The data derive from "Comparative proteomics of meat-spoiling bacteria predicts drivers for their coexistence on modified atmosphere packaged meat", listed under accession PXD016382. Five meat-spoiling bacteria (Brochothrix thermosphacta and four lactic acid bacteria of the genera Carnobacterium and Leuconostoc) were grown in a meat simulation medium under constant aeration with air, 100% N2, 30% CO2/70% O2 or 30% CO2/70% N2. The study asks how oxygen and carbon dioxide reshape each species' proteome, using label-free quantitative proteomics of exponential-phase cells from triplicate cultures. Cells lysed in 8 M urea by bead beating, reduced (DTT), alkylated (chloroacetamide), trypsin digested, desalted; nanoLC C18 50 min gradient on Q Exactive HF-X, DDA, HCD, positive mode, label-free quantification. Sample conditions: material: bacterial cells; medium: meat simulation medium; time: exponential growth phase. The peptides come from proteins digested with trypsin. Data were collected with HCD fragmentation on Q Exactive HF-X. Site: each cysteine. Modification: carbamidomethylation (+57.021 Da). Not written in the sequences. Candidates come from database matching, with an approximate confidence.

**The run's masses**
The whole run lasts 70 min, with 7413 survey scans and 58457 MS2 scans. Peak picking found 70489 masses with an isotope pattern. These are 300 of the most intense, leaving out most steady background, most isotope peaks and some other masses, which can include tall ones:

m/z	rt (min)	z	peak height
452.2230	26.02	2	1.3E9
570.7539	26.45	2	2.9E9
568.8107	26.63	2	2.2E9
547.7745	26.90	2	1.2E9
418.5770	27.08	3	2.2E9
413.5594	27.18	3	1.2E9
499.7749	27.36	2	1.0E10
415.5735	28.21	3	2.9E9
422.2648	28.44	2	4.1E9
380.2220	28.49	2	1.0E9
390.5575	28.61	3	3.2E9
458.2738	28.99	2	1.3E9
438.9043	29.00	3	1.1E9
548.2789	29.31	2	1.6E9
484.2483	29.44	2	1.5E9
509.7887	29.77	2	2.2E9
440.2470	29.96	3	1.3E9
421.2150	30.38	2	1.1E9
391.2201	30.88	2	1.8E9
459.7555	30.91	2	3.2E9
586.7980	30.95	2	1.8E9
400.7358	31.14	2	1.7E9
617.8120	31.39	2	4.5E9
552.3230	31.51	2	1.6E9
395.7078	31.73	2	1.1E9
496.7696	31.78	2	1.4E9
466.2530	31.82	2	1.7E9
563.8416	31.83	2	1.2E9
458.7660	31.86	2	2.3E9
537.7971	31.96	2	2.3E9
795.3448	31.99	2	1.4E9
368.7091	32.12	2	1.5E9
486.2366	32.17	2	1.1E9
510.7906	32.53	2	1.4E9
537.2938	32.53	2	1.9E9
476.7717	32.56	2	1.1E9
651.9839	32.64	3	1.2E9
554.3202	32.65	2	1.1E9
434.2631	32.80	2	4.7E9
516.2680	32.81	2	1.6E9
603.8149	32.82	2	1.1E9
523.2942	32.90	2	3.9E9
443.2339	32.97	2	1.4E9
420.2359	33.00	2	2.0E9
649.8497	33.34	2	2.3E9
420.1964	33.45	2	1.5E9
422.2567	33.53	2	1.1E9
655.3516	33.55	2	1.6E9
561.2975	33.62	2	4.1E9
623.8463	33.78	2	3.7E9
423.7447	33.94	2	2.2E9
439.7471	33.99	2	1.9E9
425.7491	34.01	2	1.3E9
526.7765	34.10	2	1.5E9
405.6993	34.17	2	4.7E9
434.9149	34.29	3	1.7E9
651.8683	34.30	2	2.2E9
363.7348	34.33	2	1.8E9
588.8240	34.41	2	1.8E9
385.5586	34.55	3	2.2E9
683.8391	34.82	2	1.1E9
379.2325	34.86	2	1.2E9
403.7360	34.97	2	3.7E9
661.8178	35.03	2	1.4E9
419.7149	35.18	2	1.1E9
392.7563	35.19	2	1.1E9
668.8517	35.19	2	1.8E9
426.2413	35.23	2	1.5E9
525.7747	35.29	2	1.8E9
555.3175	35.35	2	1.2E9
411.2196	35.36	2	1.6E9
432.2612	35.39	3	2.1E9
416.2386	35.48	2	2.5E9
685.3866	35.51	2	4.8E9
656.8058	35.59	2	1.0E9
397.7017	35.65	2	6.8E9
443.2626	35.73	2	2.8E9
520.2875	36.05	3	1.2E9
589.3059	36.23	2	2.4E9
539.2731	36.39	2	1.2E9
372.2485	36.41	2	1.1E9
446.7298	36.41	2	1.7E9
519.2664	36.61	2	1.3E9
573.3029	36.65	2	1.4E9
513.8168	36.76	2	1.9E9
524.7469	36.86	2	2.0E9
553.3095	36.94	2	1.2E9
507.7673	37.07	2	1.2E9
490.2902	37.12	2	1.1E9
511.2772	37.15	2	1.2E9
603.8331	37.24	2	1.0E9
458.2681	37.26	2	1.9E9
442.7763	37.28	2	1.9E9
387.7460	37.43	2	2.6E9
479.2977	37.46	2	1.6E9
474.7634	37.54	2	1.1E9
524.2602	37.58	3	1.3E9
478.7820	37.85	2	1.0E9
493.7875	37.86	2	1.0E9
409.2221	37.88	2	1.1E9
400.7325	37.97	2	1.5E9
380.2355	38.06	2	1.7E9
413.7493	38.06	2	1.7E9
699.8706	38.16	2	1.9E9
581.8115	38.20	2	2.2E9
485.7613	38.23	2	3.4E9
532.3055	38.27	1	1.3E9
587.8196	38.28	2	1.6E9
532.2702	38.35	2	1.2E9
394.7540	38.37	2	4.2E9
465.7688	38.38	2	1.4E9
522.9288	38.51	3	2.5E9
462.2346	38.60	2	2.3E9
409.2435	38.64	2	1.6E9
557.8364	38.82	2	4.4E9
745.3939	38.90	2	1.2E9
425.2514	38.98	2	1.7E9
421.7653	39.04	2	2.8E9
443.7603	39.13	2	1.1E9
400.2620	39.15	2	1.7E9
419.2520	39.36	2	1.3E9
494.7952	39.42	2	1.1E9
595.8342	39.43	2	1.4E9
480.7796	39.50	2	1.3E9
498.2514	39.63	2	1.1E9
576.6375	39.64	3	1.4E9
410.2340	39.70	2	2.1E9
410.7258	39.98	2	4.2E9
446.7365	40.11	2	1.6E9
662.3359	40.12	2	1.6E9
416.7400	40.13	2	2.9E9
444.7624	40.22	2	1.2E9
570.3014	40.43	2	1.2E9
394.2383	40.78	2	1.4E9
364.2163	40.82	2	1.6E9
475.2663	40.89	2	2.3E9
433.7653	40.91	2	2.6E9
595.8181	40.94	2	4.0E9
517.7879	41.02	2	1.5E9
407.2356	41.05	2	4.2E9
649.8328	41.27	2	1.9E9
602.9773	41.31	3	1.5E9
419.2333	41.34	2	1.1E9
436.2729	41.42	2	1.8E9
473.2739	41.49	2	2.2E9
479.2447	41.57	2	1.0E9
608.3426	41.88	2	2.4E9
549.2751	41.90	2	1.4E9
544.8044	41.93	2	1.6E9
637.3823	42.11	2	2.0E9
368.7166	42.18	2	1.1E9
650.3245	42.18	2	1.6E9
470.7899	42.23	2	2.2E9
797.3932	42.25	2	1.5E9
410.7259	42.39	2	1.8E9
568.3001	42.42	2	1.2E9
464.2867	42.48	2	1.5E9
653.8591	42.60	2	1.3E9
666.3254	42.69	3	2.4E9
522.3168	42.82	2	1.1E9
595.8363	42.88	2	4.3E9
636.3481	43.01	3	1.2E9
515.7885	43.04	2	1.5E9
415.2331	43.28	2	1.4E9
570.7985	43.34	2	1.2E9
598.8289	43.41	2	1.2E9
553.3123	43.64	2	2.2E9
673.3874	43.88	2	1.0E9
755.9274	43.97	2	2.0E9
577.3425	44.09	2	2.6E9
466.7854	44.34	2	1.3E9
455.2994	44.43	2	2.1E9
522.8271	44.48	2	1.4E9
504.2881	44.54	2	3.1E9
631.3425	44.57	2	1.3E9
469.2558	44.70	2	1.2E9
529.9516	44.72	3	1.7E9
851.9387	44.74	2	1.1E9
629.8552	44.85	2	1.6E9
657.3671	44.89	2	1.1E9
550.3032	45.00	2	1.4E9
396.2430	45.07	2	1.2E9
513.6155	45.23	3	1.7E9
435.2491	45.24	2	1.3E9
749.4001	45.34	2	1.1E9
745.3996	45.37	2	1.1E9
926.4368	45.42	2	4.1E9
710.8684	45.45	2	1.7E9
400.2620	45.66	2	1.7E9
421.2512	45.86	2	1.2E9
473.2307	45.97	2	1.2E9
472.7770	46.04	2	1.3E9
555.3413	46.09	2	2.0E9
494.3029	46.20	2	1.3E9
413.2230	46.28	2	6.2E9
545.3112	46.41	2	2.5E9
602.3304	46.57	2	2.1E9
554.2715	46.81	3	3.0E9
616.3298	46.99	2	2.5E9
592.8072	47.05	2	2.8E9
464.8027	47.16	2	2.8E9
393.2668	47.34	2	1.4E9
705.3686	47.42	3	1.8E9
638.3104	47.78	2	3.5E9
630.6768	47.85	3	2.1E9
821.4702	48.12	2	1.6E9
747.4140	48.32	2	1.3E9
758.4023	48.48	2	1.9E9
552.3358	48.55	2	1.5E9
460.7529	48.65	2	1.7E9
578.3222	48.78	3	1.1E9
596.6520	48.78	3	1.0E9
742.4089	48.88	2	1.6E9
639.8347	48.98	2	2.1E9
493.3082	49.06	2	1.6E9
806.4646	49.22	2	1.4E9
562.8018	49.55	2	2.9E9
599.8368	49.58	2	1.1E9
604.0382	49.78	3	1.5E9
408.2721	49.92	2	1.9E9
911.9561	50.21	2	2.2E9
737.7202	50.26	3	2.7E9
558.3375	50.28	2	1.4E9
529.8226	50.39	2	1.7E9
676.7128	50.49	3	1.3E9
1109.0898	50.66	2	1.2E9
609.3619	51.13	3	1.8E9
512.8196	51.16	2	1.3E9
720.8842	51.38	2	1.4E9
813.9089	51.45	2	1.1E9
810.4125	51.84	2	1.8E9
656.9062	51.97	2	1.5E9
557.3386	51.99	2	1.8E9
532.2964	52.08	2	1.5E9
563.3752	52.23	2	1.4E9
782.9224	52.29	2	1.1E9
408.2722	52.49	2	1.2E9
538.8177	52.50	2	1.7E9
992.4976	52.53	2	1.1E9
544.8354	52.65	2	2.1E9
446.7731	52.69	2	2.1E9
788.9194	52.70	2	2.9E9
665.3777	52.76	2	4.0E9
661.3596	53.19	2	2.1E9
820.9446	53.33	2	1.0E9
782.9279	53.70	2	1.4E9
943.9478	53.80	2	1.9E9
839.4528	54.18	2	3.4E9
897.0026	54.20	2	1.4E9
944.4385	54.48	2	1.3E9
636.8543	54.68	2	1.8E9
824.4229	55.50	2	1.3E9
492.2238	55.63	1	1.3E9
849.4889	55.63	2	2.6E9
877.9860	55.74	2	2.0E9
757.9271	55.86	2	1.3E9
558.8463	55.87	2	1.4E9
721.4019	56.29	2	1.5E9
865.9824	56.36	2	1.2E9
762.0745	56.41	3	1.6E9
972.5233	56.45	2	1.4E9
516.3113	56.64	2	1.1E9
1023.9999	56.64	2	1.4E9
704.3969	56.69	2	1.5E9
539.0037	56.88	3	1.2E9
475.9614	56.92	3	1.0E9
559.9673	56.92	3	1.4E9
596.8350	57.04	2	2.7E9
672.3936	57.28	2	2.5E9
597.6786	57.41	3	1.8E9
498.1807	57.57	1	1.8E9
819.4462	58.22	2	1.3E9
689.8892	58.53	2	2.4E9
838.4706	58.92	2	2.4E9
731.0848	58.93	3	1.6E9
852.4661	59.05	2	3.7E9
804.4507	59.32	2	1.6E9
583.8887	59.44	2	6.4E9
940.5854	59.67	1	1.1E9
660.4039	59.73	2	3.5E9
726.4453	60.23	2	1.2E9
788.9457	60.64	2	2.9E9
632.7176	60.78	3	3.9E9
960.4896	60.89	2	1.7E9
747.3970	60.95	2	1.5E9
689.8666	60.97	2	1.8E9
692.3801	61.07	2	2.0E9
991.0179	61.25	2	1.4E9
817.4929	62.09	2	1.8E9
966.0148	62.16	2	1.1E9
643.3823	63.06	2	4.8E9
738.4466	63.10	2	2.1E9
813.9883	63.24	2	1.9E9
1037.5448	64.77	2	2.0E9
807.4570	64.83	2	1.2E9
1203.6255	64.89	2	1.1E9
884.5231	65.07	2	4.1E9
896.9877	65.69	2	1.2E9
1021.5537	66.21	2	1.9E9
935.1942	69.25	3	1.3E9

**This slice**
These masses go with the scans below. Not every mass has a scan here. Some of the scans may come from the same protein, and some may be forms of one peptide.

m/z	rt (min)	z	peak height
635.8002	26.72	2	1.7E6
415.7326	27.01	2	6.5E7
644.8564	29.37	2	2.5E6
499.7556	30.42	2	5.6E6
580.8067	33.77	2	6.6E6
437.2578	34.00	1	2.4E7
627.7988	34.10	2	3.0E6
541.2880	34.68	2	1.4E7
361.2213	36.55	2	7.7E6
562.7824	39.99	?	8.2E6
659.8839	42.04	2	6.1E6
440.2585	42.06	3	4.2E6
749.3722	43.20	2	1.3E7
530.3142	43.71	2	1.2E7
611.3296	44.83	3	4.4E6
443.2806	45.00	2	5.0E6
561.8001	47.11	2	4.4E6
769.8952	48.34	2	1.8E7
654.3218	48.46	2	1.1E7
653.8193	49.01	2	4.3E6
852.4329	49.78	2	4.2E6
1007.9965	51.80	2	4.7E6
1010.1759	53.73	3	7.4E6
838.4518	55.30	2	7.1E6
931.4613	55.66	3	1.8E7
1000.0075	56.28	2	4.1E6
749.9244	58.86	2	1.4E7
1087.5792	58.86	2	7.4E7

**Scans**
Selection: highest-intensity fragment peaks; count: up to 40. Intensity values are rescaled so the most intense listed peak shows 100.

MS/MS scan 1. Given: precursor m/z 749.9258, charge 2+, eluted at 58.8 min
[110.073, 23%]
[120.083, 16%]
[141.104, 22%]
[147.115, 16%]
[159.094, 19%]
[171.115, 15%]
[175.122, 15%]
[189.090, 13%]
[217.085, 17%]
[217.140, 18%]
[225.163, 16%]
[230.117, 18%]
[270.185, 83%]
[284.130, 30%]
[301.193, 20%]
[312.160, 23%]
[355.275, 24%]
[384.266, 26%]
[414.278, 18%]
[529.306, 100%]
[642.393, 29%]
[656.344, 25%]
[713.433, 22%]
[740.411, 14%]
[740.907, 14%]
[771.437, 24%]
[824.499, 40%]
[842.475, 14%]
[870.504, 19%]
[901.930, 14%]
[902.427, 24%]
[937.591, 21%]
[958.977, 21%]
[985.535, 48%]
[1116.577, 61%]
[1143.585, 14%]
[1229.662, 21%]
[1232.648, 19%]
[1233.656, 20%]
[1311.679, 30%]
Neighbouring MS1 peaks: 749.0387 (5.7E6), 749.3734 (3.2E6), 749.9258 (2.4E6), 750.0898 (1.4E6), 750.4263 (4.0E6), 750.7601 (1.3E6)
Top candidate: LGVIMDVELPGVEK (confident, 99%)
Assigned peaks: y1 (147.115) | b2 (171.115) | b3 (270.185) | y5 (529.306) | y6 (642.393) | y7 (771.437) | y8 (870.504) | y9 (985.535) | y10 (1116.577) | y11 (1229.662)

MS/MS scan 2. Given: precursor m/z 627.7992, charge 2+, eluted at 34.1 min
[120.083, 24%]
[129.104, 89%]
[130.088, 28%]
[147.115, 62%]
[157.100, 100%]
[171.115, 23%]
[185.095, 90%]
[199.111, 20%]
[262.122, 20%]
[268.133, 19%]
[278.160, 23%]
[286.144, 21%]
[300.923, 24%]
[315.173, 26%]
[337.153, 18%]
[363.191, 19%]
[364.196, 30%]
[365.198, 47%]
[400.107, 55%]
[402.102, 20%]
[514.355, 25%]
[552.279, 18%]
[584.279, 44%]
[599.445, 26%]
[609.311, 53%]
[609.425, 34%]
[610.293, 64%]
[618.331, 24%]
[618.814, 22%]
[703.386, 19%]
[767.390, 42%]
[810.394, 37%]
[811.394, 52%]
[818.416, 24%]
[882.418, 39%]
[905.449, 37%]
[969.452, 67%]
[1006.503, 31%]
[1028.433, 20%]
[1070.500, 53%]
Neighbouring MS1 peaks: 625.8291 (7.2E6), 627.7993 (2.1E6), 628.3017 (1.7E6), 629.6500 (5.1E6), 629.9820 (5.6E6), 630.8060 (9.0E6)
Top candidate: SPTSDGTLM[+15.9949]AMK (leaning, 65%) / SPTSDGTLMAM[+15.9949]K (doubtful, 35%)
Assigned peaks (top candidate): y1-18 (129.104) | y1-17 (130.088) | y1 (147.115) | a2 (157.100) | internal PT-28 (171.115) | b2 (185.095) | internal PT (199.111) | b3-18 (268.133) | y2 (278.160) | b3 (286.144) | y11-64^2 (552.279) | y11^2 (584.279) | y7-64 (703.386) | y7 (767.390) | y8-64 (818.416) | y8 (882.418) | y9-64 (905.449) | y9 (969.452) | y10-64 (1006.503) | y10 (1070.500)

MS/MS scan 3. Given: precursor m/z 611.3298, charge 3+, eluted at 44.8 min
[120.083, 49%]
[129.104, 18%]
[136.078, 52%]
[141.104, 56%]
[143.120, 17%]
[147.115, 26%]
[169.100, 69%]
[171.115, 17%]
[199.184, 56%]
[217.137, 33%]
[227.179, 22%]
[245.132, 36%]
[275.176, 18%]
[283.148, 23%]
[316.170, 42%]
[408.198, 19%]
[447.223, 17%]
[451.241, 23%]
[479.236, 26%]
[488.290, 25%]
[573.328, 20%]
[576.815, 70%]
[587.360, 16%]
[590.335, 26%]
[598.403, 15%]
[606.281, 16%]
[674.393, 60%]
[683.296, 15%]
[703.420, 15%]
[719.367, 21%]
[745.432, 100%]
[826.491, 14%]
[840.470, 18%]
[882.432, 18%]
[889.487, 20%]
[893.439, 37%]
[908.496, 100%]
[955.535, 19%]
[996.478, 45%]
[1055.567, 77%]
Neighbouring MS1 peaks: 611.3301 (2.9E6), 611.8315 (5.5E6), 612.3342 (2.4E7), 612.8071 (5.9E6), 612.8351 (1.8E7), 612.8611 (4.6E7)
Top candidate: KQLQDLNVPIYDEEK (fairly confident, 90%)
Assigned peaks: b2-18^2 (120.083) | y1-18 (129.104) | Y immonium (136.078) | y1 (147.115) | y7^2 (447.223) | y5 (683.296) | b7 (840.470) | y7 (893.439)

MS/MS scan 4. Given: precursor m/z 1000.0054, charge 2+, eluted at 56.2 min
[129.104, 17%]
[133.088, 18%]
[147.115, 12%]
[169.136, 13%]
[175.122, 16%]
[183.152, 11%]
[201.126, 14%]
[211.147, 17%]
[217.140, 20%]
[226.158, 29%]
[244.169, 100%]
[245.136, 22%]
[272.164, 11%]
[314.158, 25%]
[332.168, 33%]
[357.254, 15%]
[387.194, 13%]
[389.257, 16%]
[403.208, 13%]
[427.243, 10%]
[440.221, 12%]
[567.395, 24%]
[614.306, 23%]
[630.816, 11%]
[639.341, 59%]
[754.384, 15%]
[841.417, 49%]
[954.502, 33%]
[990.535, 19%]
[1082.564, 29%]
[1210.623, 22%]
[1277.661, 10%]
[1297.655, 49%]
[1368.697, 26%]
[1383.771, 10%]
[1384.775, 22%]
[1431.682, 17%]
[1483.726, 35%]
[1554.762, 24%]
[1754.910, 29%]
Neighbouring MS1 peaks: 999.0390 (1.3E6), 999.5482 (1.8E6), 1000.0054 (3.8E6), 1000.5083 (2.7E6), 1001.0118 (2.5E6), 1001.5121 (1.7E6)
Top candidate: LMSLADASQQLSDSYTLR (confident, 99%)
Assigned peaks: y1 (175.122) | internal SL (201.126) | a2 (217.140) | b2 (245.136) | internal SLA (272.164) | b3-18 (314.158) | b3 (332.168) | internal SLAD (387.194) | y3 (389.257) | internal MSLA (403.208) | b4-18 (427.243) | y6 (754.384) | y7 (841.417) | y8 (954.502) | y9 (1082.564) | y10 (1210.623) | y11 (1297.655) | y12 (1368.697) | y13 (1483.726) | y14 (1554.762)
Probably mixed in: KPEQMPDFVADATPLLPK, charge 2, m/z 999.04; its peaks: y1 (147.115) | b2 (226.158) | y2 (244.169) | y3 (357.254) | y5 (567.395) | b5 (614.306) | y13 (1383.771)

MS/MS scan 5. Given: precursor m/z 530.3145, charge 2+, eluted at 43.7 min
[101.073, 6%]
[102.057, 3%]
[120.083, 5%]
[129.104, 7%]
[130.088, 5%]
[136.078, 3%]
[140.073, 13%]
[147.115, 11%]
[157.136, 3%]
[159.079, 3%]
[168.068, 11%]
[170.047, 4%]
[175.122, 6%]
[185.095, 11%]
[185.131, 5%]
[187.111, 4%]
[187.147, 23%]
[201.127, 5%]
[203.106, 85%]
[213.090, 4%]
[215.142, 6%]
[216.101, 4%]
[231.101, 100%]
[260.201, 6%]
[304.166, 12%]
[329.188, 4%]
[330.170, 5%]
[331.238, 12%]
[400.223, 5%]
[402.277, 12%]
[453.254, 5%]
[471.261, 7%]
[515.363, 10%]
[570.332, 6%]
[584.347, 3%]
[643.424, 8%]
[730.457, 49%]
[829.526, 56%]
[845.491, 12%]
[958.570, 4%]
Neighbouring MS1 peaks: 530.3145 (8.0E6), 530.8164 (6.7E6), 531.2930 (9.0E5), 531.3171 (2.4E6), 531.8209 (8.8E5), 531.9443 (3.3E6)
Top candidate: TEVSQLAALK (confident, 99%)
Assigned peaks: Q immonium (101.073) | E immonium (102.057) | y1-18 (129.104) | y1-17 (130.088) | y1 (147.115) | internal LA-28 (157.136) | internal LA (185.131) | internal VS (187.111) | a2 (203.106) | b2-18 (213.090) | internal SQ (216.101) | b2 (231.101) | y2 (260.201) | internal SQL (329.188) | b3 (330.170) | y3 (331.238) | internal SQLA (400.223) | y4 (402.277) | y5 (515.363) | y6 (643.424) | y7 (730.457) | y8 (829.526) | y9 (958.570)

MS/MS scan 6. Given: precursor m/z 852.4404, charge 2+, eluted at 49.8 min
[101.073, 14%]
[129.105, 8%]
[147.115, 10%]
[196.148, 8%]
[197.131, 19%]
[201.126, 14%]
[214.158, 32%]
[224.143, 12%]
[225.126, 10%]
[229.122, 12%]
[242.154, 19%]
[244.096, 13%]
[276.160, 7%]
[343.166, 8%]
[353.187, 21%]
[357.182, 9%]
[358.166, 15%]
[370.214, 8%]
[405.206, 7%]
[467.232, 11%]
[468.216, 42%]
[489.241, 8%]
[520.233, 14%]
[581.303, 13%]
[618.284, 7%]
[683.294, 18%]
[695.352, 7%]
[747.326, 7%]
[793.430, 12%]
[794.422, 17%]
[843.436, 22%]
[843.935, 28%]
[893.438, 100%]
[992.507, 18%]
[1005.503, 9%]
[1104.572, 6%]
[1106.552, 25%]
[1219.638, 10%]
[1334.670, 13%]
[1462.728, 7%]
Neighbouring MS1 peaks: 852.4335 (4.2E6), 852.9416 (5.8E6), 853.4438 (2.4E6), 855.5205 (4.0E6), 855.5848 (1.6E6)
Compared with scan 3, this peptide measures about 128.10 Da lighter. Shared peaks include scan 3's y1, y5 and y7.
Top candidate: QLQDLNVPIYDEEK (confident, 99%)
Assigned peaks: a1 (101.073) | y1-18 (129.105) | y1 (147.115) | internal VP (197.131) | internal DL-28 (201.126) | a2 (214.158) | b2-18 (224.143) | b2-17 (225.126) | internal DL (229.122) | b2 (242.154) | internal QD (244.096) | y2 (276.160) | internal DLN (343.166) | b3-17 (353.187) | internal LQD (357.182) | b3 (370.214) | y3 (405.206) | b4-18 (467.232) | b4-17 (468.216) | internal PIYD (489.241) | y4 (520.233) | b5-17 (581.303) | internal PIYDE (618.284) | y5 (683.294) | b6-17 (695.352) | internal PIYDEE (747.326) | b7-18 (793.430) | b7-17 (794.422) | parent-18^2 (843.436) | parent-17^2 (843.935) | y7 (893.438) | y8 (992.507) | y9 (1106.552) | y10 (1219.638) | y11 (1334.670) | y12 (1462.728)

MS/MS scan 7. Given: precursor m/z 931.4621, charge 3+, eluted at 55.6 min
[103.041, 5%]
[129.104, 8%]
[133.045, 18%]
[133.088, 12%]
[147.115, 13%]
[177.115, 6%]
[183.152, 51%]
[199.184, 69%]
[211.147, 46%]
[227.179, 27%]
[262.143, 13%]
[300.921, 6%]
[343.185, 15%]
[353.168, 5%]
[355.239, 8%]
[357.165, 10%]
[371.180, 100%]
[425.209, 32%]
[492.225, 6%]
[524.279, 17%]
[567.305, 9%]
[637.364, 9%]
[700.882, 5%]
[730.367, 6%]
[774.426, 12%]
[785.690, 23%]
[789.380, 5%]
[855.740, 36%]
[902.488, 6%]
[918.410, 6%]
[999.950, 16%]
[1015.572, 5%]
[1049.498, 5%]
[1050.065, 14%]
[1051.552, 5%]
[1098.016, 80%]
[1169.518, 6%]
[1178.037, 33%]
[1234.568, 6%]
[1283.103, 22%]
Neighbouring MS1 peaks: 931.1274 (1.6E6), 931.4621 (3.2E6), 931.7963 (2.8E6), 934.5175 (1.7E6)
Top candidate: IIPLCPVYEECGGCQLQHLVYDK with an M+1 precursor (confident, 99%)
Assigned peaks: y1-18 (129.104) | C(cam) immonium (133.045) | y1 (147.115) | internal IP-28 (183.152) | a2 (199.184) | internal IP (211.147) | b2 (227.179) | y2 (262.143) | internal CPV (357.165) | internal PLC (371.180) | y3 (425.209) | y4 (524.279) | internal PLCPV (567.305) | y5 (637.364) | internal PLCPVY (730.367) | y6 (774.426) | y13^2 (789.380) | y21^3 (855.740) | y7 (902.488) | y16^2 (999.950) | y8 (1015.572) | y18^2 (1098.016) | y19-17^2 (1169.518) | y19^2 (1178.037) | y20^2 (1234.568) | y21^2 (1283.103)

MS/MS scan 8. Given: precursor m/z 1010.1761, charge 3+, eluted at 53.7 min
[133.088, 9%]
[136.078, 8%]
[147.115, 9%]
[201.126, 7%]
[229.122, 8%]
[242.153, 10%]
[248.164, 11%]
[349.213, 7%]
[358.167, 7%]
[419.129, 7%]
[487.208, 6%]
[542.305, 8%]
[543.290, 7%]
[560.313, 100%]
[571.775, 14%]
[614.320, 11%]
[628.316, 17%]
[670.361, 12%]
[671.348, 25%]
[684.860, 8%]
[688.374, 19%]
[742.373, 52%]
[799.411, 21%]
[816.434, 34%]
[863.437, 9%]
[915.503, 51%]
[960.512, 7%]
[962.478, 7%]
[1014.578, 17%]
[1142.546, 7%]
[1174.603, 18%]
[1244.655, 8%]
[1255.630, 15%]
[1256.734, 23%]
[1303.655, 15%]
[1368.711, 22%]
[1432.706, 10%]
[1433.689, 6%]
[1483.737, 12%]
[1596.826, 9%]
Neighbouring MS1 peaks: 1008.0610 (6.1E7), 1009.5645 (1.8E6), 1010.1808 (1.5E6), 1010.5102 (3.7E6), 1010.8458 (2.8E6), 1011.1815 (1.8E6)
Top candidate: AGLYQQESHQLIDIEECVVQQPNTTK (confident, 99%)
Assigned peaks: Y immonium (136.078) | y1 (147.115) | internal ID-28 (201.126) | internal ID (229.122) | b3 (242.153) | y2 (248.164) | y3 (349.213) | internal DIE (358.167) | internal EEC (419.129) | internal DIEE (487.208) | y5-18 (542.305) | y5-17 (543.290) | y5 (560.313) | b10^2 (571.775) | b11^2 (628.316) | y6-18 (670.361) | y6-17 (671.348) | b12^2 (684.860) | y6 (688.374) | b13^2 (742.373) | y7-17 (799.411) | y7 (816.434) | b15^2 (863.437) | y8 (915.503) | y9 (1014.578) | b10 (1142.546) | y10 (1174.603) | b11 (1255.630) | y11 (1303.655) | b12 (1368.711) | b25-18^2 (1432.706) | b13 (1483.737) | b14 (1596.826)

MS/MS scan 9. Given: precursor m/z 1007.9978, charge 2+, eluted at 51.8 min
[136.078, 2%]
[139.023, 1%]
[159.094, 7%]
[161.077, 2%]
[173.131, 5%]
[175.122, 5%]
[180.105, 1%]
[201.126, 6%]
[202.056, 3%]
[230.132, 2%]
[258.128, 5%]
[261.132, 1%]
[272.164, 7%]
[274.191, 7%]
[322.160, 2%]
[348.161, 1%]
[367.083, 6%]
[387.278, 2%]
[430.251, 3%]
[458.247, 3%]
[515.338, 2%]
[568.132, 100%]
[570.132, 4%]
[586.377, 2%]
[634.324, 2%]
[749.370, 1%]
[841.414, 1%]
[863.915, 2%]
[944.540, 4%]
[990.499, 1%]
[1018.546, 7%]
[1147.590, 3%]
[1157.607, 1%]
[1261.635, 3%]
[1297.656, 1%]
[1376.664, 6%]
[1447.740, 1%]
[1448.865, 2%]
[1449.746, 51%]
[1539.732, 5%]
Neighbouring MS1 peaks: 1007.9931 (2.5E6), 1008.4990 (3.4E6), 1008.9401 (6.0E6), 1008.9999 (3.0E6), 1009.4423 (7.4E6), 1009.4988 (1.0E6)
Against scan 4, the neutral mass is about 15.98 Da heavier. The peaks in common include scan 4's y1, y7 and y11. Shifted by that mass: scan 4's b3 to 348.161.
Top candidate: LM[+15.9949]SLADASQQLSDSYTLR (fairly confident, 90%)
Assigned peaks: Y immonium (136.078) | y1 (175.122) | b2 (261.132) | b3 (348.161) | y7 (841.414) | b12 (1261.635) | y11 (1297.656) | b13 (1376.664)

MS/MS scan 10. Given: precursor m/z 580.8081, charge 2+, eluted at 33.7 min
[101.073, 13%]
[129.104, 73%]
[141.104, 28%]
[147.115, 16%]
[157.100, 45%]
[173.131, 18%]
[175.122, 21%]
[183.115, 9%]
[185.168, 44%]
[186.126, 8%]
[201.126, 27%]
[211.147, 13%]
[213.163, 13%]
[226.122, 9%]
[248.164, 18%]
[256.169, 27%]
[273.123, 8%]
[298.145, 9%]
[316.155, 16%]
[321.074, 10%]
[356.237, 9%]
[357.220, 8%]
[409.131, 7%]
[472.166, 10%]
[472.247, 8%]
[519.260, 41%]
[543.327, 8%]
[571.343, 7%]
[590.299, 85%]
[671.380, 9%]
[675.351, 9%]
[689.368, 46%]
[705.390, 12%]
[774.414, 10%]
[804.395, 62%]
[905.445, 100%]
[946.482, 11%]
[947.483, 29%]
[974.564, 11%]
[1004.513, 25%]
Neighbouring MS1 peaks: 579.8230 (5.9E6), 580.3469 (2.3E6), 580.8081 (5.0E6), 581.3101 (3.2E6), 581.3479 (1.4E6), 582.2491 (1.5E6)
Top candidate: GVVTDVASQER (confident, 99%)
Assigned peaks: Q immonium (101.073) | a2 (129.104) | b2 (157.100) | internal VT-28 (173.131) | y1 (175.122) | internal VT-18 (183.115) | internal VT (201.126) | b3 (256.169) | internal VTD-18 (298.145) | internal VTD (316.155) | b4 (357.220) | b5 (472.247) | y4 (519.260) | y5 (590.299) | y6 (689.368) | y7 (804.395) | y8 (905.445) | y9 (1004.513)

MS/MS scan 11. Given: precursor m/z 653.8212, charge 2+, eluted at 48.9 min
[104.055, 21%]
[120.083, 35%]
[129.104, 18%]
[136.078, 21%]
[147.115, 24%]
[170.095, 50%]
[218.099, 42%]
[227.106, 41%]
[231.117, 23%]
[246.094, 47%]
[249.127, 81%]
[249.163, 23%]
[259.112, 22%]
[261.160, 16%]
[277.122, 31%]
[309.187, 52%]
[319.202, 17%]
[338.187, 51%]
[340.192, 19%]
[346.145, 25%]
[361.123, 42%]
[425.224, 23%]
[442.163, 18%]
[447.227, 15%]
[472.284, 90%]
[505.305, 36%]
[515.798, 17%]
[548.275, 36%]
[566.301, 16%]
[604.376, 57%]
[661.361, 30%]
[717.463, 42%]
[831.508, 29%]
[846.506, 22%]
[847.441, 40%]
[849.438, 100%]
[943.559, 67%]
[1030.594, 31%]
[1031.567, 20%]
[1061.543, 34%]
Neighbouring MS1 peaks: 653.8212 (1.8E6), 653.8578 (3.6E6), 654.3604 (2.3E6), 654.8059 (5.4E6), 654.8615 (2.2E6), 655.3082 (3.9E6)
Top candidate: NMDVWLTGENK (confident, 99%)
Assigned peaks: M immonium (104.055) | y1-18 (129.104) | y1 (147.115) | a2 (218.099) | b2 (246.094) | y2 (261.160) | b3 (361.123) | y4 (447.227) | y5 (548.275) | y6 (661.361) | y7 (847.441) | y9 (1061.543)

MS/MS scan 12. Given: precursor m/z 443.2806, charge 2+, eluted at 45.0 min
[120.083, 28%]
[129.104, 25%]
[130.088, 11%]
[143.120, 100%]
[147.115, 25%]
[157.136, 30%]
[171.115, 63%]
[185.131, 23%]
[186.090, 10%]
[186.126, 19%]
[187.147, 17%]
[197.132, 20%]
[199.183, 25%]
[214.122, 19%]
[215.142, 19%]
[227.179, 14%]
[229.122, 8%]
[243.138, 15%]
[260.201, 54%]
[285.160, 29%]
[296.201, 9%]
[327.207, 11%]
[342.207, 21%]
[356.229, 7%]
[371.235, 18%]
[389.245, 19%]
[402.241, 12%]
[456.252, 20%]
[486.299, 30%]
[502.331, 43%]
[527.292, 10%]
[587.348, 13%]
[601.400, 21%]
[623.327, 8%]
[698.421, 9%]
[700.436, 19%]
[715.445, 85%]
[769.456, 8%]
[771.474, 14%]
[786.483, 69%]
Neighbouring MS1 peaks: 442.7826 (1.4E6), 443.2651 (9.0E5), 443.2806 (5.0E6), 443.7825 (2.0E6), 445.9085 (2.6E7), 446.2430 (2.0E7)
Top candidate: VANVLELK (confident, 99%)
Assigned peaks: y1-18 (129.104) | y1-17 (130.088) | a2 (143.120) | y1 (147.115) | b2 (171.115) | internal AN (186.090) | internal NV-28 (186.126) | internal NV (214.122) | internal LE-28 (215.142) | internal LE (243.138) | y2 (260.201) | b3 (285.160) | internal NVL (327.207) | internal VLE (342.207) | y3-18 (371.235) | y3 (389.245) | internal NVLE (456.252) | y4 (502.331) | y5 (601.400) | y6-17 (698.421) | y6 (715.445) | y7-17 (769.456) | y7 (786.483)

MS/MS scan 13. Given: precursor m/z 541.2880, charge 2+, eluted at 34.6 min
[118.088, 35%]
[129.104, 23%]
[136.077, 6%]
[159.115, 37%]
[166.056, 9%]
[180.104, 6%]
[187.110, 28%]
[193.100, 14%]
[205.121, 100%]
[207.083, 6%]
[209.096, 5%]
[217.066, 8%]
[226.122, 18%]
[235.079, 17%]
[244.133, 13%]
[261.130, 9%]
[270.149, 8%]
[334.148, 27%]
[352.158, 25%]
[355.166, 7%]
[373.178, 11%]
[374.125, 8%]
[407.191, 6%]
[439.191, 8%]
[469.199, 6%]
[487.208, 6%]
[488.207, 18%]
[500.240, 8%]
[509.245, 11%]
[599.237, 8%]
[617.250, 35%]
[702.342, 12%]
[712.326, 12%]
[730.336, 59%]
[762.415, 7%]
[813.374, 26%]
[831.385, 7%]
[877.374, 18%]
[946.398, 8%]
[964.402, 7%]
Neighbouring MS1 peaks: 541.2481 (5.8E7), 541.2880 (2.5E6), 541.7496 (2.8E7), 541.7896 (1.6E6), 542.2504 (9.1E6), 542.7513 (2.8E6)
Top candidate: GYVDNTVSVK (tentative, 60%)
Assigned peaks: Y immonium (136.077) | a2 (193.100)

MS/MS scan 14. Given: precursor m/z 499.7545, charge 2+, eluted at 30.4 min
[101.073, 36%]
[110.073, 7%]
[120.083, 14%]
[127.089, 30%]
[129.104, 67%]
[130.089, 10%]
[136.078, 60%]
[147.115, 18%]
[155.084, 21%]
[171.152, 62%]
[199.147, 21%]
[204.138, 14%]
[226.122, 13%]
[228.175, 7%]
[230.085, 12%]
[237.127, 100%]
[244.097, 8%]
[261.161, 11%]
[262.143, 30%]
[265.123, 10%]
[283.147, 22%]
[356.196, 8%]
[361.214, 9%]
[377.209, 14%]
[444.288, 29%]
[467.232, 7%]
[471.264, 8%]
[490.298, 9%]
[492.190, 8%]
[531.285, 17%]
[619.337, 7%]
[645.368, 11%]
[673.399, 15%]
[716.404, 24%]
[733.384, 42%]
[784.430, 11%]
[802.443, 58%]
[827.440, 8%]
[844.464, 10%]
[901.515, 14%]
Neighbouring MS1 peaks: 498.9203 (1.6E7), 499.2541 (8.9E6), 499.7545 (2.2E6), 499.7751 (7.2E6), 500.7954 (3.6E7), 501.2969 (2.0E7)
Top candidate: TYNELTEK with an M+1 precursor (leaning, 75%)
Assigned peaks: y1-18 (129.104) | y1-17 (130.089) | Y immonium (136.078) | y1 (147.115) | a2 (237.127) | b2 (265.123) | y3 (377.209) | y4 (490.298) | y5 (619.337) | y6 (733.384)

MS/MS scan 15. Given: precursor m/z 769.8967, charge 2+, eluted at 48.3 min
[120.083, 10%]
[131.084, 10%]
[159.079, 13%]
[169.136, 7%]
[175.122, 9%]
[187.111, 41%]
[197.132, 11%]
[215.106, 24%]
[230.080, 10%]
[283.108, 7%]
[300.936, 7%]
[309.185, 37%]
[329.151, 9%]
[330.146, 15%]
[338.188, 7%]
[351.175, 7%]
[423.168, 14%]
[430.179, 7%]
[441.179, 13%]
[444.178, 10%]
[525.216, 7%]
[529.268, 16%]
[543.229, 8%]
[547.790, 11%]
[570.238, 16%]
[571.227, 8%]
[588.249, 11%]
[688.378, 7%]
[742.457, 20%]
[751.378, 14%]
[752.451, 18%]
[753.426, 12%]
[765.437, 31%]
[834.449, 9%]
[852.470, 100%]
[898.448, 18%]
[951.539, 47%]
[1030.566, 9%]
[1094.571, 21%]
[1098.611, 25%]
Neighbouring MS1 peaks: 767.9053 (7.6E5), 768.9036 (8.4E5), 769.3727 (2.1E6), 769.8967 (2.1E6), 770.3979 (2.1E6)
Top candidate: SAD[-18.0106]GQFVSGGSILYR (leaning, 80%) / S[-18.0106]ADGQFVSGGSILYR (doubtful, 5%)
Assigned peaks (top candidate): F immonium (120.083) | a2 (131.084) | b2 (159.079) | y1 (175.122) | internal VS (187.111) | internal D[-18.0106]GQ (283.108) | y2 (338.188) | b5-18 (423.168) | internal D[-18.0106]GQF (430.179) | b5 (441.179) | b6-18 (570.238) | b6-17 (571.227) | b6 (588.249) | y7 (765.437) | y8 (852.470) | y9 (951.539) | y10 (1098.611)

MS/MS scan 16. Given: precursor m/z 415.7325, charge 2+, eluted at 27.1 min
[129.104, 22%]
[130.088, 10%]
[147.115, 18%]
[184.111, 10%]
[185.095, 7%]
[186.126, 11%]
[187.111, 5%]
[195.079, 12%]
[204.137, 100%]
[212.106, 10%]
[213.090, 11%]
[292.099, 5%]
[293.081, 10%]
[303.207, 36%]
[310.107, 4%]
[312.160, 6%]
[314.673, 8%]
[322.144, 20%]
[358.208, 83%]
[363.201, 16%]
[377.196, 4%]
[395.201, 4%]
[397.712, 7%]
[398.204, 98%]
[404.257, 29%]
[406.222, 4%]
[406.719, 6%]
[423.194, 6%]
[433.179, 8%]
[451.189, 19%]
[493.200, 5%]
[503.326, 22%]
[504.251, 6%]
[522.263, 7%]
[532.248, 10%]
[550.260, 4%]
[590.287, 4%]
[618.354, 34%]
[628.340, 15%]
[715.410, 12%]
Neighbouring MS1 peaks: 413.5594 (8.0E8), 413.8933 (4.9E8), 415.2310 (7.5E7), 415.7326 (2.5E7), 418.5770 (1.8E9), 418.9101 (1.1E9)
Top candidate: no confident match

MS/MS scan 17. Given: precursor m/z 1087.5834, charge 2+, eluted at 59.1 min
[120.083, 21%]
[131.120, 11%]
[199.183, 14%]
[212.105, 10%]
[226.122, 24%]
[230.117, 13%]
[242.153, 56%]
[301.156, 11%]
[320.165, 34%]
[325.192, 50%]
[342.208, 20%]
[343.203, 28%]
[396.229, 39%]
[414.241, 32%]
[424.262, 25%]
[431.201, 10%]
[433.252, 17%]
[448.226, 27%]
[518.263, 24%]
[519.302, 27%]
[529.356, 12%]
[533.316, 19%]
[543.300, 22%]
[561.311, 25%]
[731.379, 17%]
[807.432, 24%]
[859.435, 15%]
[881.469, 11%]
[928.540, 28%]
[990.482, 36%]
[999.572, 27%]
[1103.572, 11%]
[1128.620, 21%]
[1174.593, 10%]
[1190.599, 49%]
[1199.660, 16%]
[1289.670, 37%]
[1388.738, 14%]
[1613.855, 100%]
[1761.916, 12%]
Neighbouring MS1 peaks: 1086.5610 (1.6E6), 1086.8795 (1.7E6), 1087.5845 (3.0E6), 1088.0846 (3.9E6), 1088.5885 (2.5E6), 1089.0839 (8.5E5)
Top candidate: IQTAFPQVVSIMQNVNQEK (confident, 99%)
Assigned peaks: F immonium (120.083) | internal QT-18 (212.105) | internal PQ (226.122) | internal QT (230.117) | b2 (242.153) | internal QTA (301.156) | internal TAF (320.165) | b3-18 (325.192) | b3 (343.203) | b4-18 (396.229) | b4 (414.241) | internal PQVV (424.262) | internal QTAF (448.226) | y4 (518.263) | a5 (533.316) | b5-18 (543.300) | b5 (561.311) | y6 (731.379) | y14^2 (807.432) | y7 (859.435) | y8 (990.482) | y9 (1103.572) | y10 (1190.599) | y11 (1289.670) | y12 (1388.738) | y14 (1613.855)

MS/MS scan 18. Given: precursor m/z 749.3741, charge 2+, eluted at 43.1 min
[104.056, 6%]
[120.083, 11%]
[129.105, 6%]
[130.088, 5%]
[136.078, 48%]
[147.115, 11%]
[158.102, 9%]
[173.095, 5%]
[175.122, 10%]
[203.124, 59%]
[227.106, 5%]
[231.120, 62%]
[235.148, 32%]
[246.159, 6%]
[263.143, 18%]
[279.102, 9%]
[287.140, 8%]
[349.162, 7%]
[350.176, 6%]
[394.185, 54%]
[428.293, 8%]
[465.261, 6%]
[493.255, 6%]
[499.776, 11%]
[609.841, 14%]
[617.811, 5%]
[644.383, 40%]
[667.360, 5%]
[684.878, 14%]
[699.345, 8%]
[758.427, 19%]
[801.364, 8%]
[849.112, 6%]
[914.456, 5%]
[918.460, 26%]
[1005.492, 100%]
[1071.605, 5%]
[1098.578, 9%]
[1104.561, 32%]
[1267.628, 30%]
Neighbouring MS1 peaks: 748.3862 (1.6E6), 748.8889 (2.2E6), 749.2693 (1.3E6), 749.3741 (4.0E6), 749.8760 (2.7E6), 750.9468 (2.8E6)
Top candidate: MVYVSCNPSTLAR (confident, 99%)
Assigned peaks: M immonium (104.056) | Y immonium (136.078) | y1 (175.122) | a2 (203.124) | b2 (231.120) | internal VY-28 (235.148) | y2 (246.159) | internal VY (263.143) | internal YVS (350.176) | b3 (394.185) | a4 (465.261) | b4 (493.255) | y6 (644.383) | y7 (758.427) | y8 (918.460) | y9 (1005.492) | y10 (1104.561) | y11 (1267.628)

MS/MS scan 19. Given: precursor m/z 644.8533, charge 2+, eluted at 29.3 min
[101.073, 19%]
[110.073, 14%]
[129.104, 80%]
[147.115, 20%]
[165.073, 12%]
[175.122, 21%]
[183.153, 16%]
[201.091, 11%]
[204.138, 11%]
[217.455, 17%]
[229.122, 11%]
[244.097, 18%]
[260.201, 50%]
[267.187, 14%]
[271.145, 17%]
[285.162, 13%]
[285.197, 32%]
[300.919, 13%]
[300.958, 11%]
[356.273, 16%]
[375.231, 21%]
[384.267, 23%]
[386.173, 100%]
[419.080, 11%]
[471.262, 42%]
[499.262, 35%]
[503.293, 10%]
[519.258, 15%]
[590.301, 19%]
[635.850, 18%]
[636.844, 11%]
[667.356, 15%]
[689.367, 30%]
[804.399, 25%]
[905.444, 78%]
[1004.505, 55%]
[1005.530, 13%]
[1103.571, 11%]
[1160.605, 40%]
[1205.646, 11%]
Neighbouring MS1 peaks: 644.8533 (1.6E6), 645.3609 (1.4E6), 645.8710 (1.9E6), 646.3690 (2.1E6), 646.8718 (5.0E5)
Against scan 10, this peptide measures about 128.09 Da heavier. Shared peaks include scan 10's y1, y4, y5, y6, y7, y8 and y9. Shifted by that mass: that scan's b2 to 285.197 (b3 here), b3 to 384.267 (b4 here).
Top candidate: KGVVTDVASQER (fairly confident, 90%)
Assigned peaks: Q immonium (101.073) | y1 (175.122) | b3-18 (267.187) | b3 (285.197) | a4 (356.273) | b4 (384.267) | y4 (519.258) | y5 (590.301) | parent-18^2 (635.850) | y6 (689.367) | y7 (804.399) | y8 (905.444) | y9 (1004.505) | y10 (1103.571) | y11 (1160.605)

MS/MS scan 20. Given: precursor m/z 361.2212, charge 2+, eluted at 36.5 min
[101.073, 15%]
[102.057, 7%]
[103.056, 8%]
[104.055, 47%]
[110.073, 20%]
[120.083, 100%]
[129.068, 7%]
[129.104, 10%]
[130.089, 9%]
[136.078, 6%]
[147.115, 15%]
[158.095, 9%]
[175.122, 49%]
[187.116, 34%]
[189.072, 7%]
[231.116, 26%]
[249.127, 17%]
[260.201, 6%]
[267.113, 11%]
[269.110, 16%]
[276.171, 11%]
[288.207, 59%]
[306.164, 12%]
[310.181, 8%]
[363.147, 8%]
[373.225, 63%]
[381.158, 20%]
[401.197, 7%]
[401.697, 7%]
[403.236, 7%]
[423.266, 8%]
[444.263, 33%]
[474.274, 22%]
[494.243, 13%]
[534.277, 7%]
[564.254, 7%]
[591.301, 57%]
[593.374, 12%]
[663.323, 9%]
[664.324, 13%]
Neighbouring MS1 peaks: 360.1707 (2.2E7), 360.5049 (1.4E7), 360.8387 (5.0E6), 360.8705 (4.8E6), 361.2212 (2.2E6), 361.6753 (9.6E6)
Top candidate: AGIGYLK (doubtful, 30%) / GAGLLYK (doubtful, 25%)
Assigned peaks (top candidate): a2 (101.073) | b2 (129.068) | y1-18 (129.104) | y1-17 (130.089) | Y immonium (136.078) | y1 (147.115) | y2 (260.201) | y3 (423.266) | y5 (593.374)

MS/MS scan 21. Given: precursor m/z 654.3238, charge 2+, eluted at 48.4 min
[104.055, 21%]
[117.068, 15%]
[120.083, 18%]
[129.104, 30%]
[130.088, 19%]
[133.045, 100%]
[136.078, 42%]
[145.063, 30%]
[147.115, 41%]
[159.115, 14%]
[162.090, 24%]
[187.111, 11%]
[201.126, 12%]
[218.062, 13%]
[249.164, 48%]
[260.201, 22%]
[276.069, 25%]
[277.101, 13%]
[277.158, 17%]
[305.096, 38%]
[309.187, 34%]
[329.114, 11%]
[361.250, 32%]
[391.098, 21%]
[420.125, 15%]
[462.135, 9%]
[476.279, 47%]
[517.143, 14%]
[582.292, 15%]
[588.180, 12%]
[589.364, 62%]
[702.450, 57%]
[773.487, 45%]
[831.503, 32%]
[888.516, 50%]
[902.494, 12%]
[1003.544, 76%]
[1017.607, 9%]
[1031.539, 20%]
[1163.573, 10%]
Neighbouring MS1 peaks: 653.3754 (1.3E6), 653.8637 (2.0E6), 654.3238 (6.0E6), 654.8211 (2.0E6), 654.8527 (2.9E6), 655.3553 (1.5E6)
Top candidate: SGCDDALLDTIK (confident, 99%)
Assigned peaks: a2 (117.068) | y1-18 (129.104) | y1-17 (130.088) | C(cam) immonium (133.045) | b2 (145.063) | y1 (147.115) | internal GC (218.062) | y2 (260.201) | internal CD (276.069) | a3 (277.101) | b3 (305.096) | y3 (361.250) | internal CDD (391.098) | b4 (420.125) | internal CDDA (462.135) | y4 (476.279) | b5-18 (517.143) | y10^2 (582.292) | b6-18 (588.180) | y5 (589.364) | y6 (702.450) | y7 (773.487) | y8 (888.516) | y9 (1003.544) | y10 (1163.573)

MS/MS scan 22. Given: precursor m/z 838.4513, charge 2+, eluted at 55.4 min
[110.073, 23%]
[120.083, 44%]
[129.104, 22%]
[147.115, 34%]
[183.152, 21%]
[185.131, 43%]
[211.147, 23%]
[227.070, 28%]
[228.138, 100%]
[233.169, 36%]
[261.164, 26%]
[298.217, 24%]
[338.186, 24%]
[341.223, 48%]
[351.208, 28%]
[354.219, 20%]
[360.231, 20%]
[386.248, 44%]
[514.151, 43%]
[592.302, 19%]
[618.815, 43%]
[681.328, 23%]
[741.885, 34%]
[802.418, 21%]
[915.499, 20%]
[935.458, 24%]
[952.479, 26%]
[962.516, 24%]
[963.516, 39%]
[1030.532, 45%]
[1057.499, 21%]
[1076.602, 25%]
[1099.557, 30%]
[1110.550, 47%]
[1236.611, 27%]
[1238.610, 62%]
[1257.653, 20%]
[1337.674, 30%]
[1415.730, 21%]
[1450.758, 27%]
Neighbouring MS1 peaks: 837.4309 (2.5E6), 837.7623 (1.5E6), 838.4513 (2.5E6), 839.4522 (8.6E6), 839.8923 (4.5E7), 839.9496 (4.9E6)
Top candidate: FLSANLDLEQVAEAR (fairly confident, 90%)
Assigned peaks: F immonium (120.083) | a2 (233.169) | b2 (261.164) | y7 (802.418) | y8 (915.499) | y9 (1030.532) | y11 (1257.653) | y13 (1415.730)

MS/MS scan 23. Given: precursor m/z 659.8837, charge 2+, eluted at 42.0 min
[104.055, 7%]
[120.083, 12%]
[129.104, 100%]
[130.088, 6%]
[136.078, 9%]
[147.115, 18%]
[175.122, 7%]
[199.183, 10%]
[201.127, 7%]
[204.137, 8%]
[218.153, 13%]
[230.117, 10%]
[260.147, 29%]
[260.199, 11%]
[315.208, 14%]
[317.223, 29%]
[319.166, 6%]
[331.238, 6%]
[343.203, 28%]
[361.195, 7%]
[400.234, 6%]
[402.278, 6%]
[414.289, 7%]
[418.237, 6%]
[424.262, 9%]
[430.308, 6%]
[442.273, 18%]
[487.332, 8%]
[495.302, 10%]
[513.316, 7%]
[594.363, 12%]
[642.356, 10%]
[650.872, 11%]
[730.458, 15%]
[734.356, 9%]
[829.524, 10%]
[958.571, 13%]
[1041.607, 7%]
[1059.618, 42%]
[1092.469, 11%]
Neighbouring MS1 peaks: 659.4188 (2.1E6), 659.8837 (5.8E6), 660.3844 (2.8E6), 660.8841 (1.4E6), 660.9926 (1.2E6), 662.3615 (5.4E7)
Compared with scan 5, the neutral mass is about 259.14 Da heavier. Shared peaks include that scan's y1, y2, y3, y4, y7, y8 and y9.
Top candidate: MKTEVSQLAALK (confident, 99%)
Assigned peaks: M immonium (104.055) | y1-18 (129.104) | y1-17 (130.088) | y1 (147.115) | b2 (260.147) | y2 (260.199) | y3 (331.238) | b3 (361.195) | y4 (402.278) | y11^2 (594.363) | parent-18^2 (650.872) | y7 (730.458) | y8 (829.524) | y9 (958.571) | y10-18 (1041.607) | y10 (1059.618)

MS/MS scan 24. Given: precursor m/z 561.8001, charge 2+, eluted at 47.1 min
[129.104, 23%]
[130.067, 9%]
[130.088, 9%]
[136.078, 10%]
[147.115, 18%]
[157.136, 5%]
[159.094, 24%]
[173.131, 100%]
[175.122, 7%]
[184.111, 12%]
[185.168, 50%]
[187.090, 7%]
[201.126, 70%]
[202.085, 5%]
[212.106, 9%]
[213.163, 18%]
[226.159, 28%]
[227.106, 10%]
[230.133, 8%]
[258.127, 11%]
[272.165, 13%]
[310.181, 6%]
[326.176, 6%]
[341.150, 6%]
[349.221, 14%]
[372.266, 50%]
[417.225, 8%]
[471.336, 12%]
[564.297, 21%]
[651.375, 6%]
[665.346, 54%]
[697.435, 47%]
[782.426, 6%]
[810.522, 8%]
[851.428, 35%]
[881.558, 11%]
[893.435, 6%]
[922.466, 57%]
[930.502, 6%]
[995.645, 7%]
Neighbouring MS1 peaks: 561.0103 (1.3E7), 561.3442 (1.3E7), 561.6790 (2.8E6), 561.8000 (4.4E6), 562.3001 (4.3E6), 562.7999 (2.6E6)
Top candidate: SIAWTFQNR (fairly confident, 90%)
Assigned peaks: W immonium (159.094) | a2 (173.131) | y1 (175.122) | b2 (201.126) | internal AW-28 (230.133) | internal AW (258.127) | b3 (272.165) | y3 (417.225) | y4 (564.297) | y5 (665.346) | y6 (851.428) | y7 (922.466)
Probably mixed in: VLNSTTALALPEVPKK, charge 3, m/z 561.01; its peaks: y1 (147.115) | b2 (213.163) | y3 (372.266) | y4 (471.336) | y6 (697.435) | y7 (810.522) | y8 (881.558)

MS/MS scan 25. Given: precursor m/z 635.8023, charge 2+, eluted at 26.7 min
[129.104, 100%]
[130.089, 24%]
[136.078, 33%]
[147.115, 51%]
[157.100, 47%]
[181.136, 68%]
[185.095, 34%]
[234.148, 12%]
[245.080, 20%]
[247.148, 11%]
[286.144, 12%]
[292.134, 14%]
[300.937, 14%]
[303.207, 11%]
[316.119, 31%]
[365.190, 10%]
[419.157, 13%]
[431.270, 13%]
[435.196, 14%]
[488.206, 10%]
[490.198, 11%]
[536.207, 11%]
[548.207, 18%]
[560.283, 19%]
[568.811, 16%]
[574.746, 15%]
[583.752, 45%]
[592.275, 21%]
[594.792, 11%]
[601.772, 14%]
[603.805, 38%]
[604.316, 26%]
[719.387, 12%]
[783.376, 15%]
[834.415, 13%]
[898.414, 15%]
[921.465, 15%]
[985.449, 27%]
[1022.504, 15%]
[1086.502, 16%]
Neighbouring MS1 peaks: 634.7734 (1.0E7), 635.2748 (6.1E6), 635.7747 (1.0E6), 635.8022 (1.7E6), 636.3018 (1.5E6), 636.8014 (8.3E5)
Top candidate: SPTSDGTLM[+15.9949]AM[+15.9949]K (fairly confident, 90%)
Assigned peaks: y1-18 (129.104) | y1-17 (130.089) | y1 (147.115) | a2 (157.100) | b2 (185.095) | b3 (286.144) | y3 (365.190) | b5 (488.206) | y11-64^2 (560.283) | y11^2 (592.275) | y7-64 (719.387) | y8-64 (834.415) | y8 (898.414) | y9 (985.449) | y10-64 (1022.504) | y10 (1086.502)

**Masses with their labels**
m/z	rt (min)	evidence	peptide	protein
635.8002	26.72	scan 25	SPTSDGTLM[+15.9949]AM[+15.9949]K	Cysteine desulfurase (A0A1D2KXT7)
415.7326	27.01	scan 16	unlabelled	-
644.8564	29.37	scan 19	KGVVTDVASQER	Uncharacterized protein (A0A2X0Q685)
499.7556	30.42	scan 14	TYNELTEK with an M+1 precursor (uncertain)	Uncharacterized protein (A0A2X0Q685), if the peptide is right
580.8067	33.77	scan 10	GVVTDVASQER	Uncharacterized protein (A0A2X0Q685)
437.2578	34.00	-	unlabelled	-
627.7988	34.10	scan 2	SPTSDGTLM[+15.9949]AMK (site uncertain)	Cysteine desulfurase (A0A1D2KXT7)
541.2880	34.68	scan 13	GYVDNTVSVK (uncertain)	Uncharacterized protein (A0A2X0Q685), if the peptide is right
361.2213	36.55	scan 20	AGIGYLK (only a guess)	smc, if the peptide is right
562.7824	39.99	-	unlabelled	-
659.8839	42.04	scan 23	MKTEVSQLAALK	Cysteine desulfurase (A0A1D2KXT7)
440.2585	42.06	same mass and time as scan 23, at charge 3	MKTEVSQLAALK	Cysteine desulfurase (A0A1D2KXT7)
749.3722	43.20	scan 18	MVYVSCNPSTLAR	Putative RNA methyltransferase (YfjO) (A0A2X0QC70)
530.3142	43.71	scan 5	TEVSQLAALK	Cysteine desulfurase (A0A1D2KXT7)
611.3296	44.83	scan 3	KQLQDLNVPIYDEEK	Putative RNA methyltransferase (YfjO) (A0A2X0QC70)
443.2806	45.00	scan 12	VANVLELK	Putative RNA methyltransferase (YfjO) (A0A2X0QC70)
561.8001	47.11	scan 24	SIAWTFQNR	Cysteine desulfurase (A0A1D2KXT7)
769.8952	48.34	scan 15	SAD[-18.0106]GQFVSGGSILYR (site uncertain)	rpmA
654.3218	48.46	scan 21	SGCDDALLDTIK	Putative RNA methyltransferase (YfjO) (A0A2X0QC70)
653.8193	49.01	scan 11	NMDVWLTGENK	Uncharacterized protein (A0A2X0Q685)
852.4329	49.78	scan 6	QLQDLNVPIYDEEK	Putative RNA methyltransferase (YfjO) (A0A2X0QC70)
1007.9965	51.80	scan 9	LM[+15.9949]SLADASQQLSDSYTLR	Uncharacterized protein (A0A2X0Q685)
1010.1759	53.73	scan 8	AGLYQQESHQLIDIEECVVQQPNTTK	Putative RNA methyltransferase (YfjO) (A0A2X0QC70)
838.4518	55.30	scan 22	FLSANLDLEQVAEAR	Carbon-nitrogen family hydrolase (A0A1D2L762)
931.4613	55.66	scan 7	IIPLCPVYEECGGCQLQHLVYDK with an M+1 precursor	Putative RNA methyltransferase (YfjO) (A0A2X0QC70)
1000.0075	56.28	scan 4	LMSLADASQQLSDSYTLR	Uncharacterized protein (A0A2X0Q685)
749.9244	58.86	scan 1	LGVIMDVELPGVEK	Osmotically inducible protein C (A0A1D2LZ74)
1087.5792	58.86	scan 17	IQTAFPQVVSIMQNVNQEK	Putative RNA methyltransferase (YfjO) (A0A2X0QC70)

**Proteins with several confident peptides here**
- Scans 2, 5, 23, 24 and 25: 4 peptides of Cysteine desulfurase (CNY62_09260, A0A1D2KXT7). These scans cover residues 79-87, 256-267 and 326-337 of its 379 residues.
- Scans 3, 6, 7, 8, 12, 17, 18 and 21: 8 peptides of Putative RNA methyltransferase (YfjO) (BTBSAS_10189, A0A2X0QC70). These scans cover residues 76-98, 153-178, 185-199, 239-257, 306-313, 395-406 and 413-425 of its 461 residues.
- Scans 4, 9, 10, 11 and 19: 4 peptides of Uncharacterized protein (BTBSAS_10002, A0A2X0Q685). These scans cover residues 102-113, 134-151 and 153-163 of its 204 residues. Scans 13 and 14 may belong here too.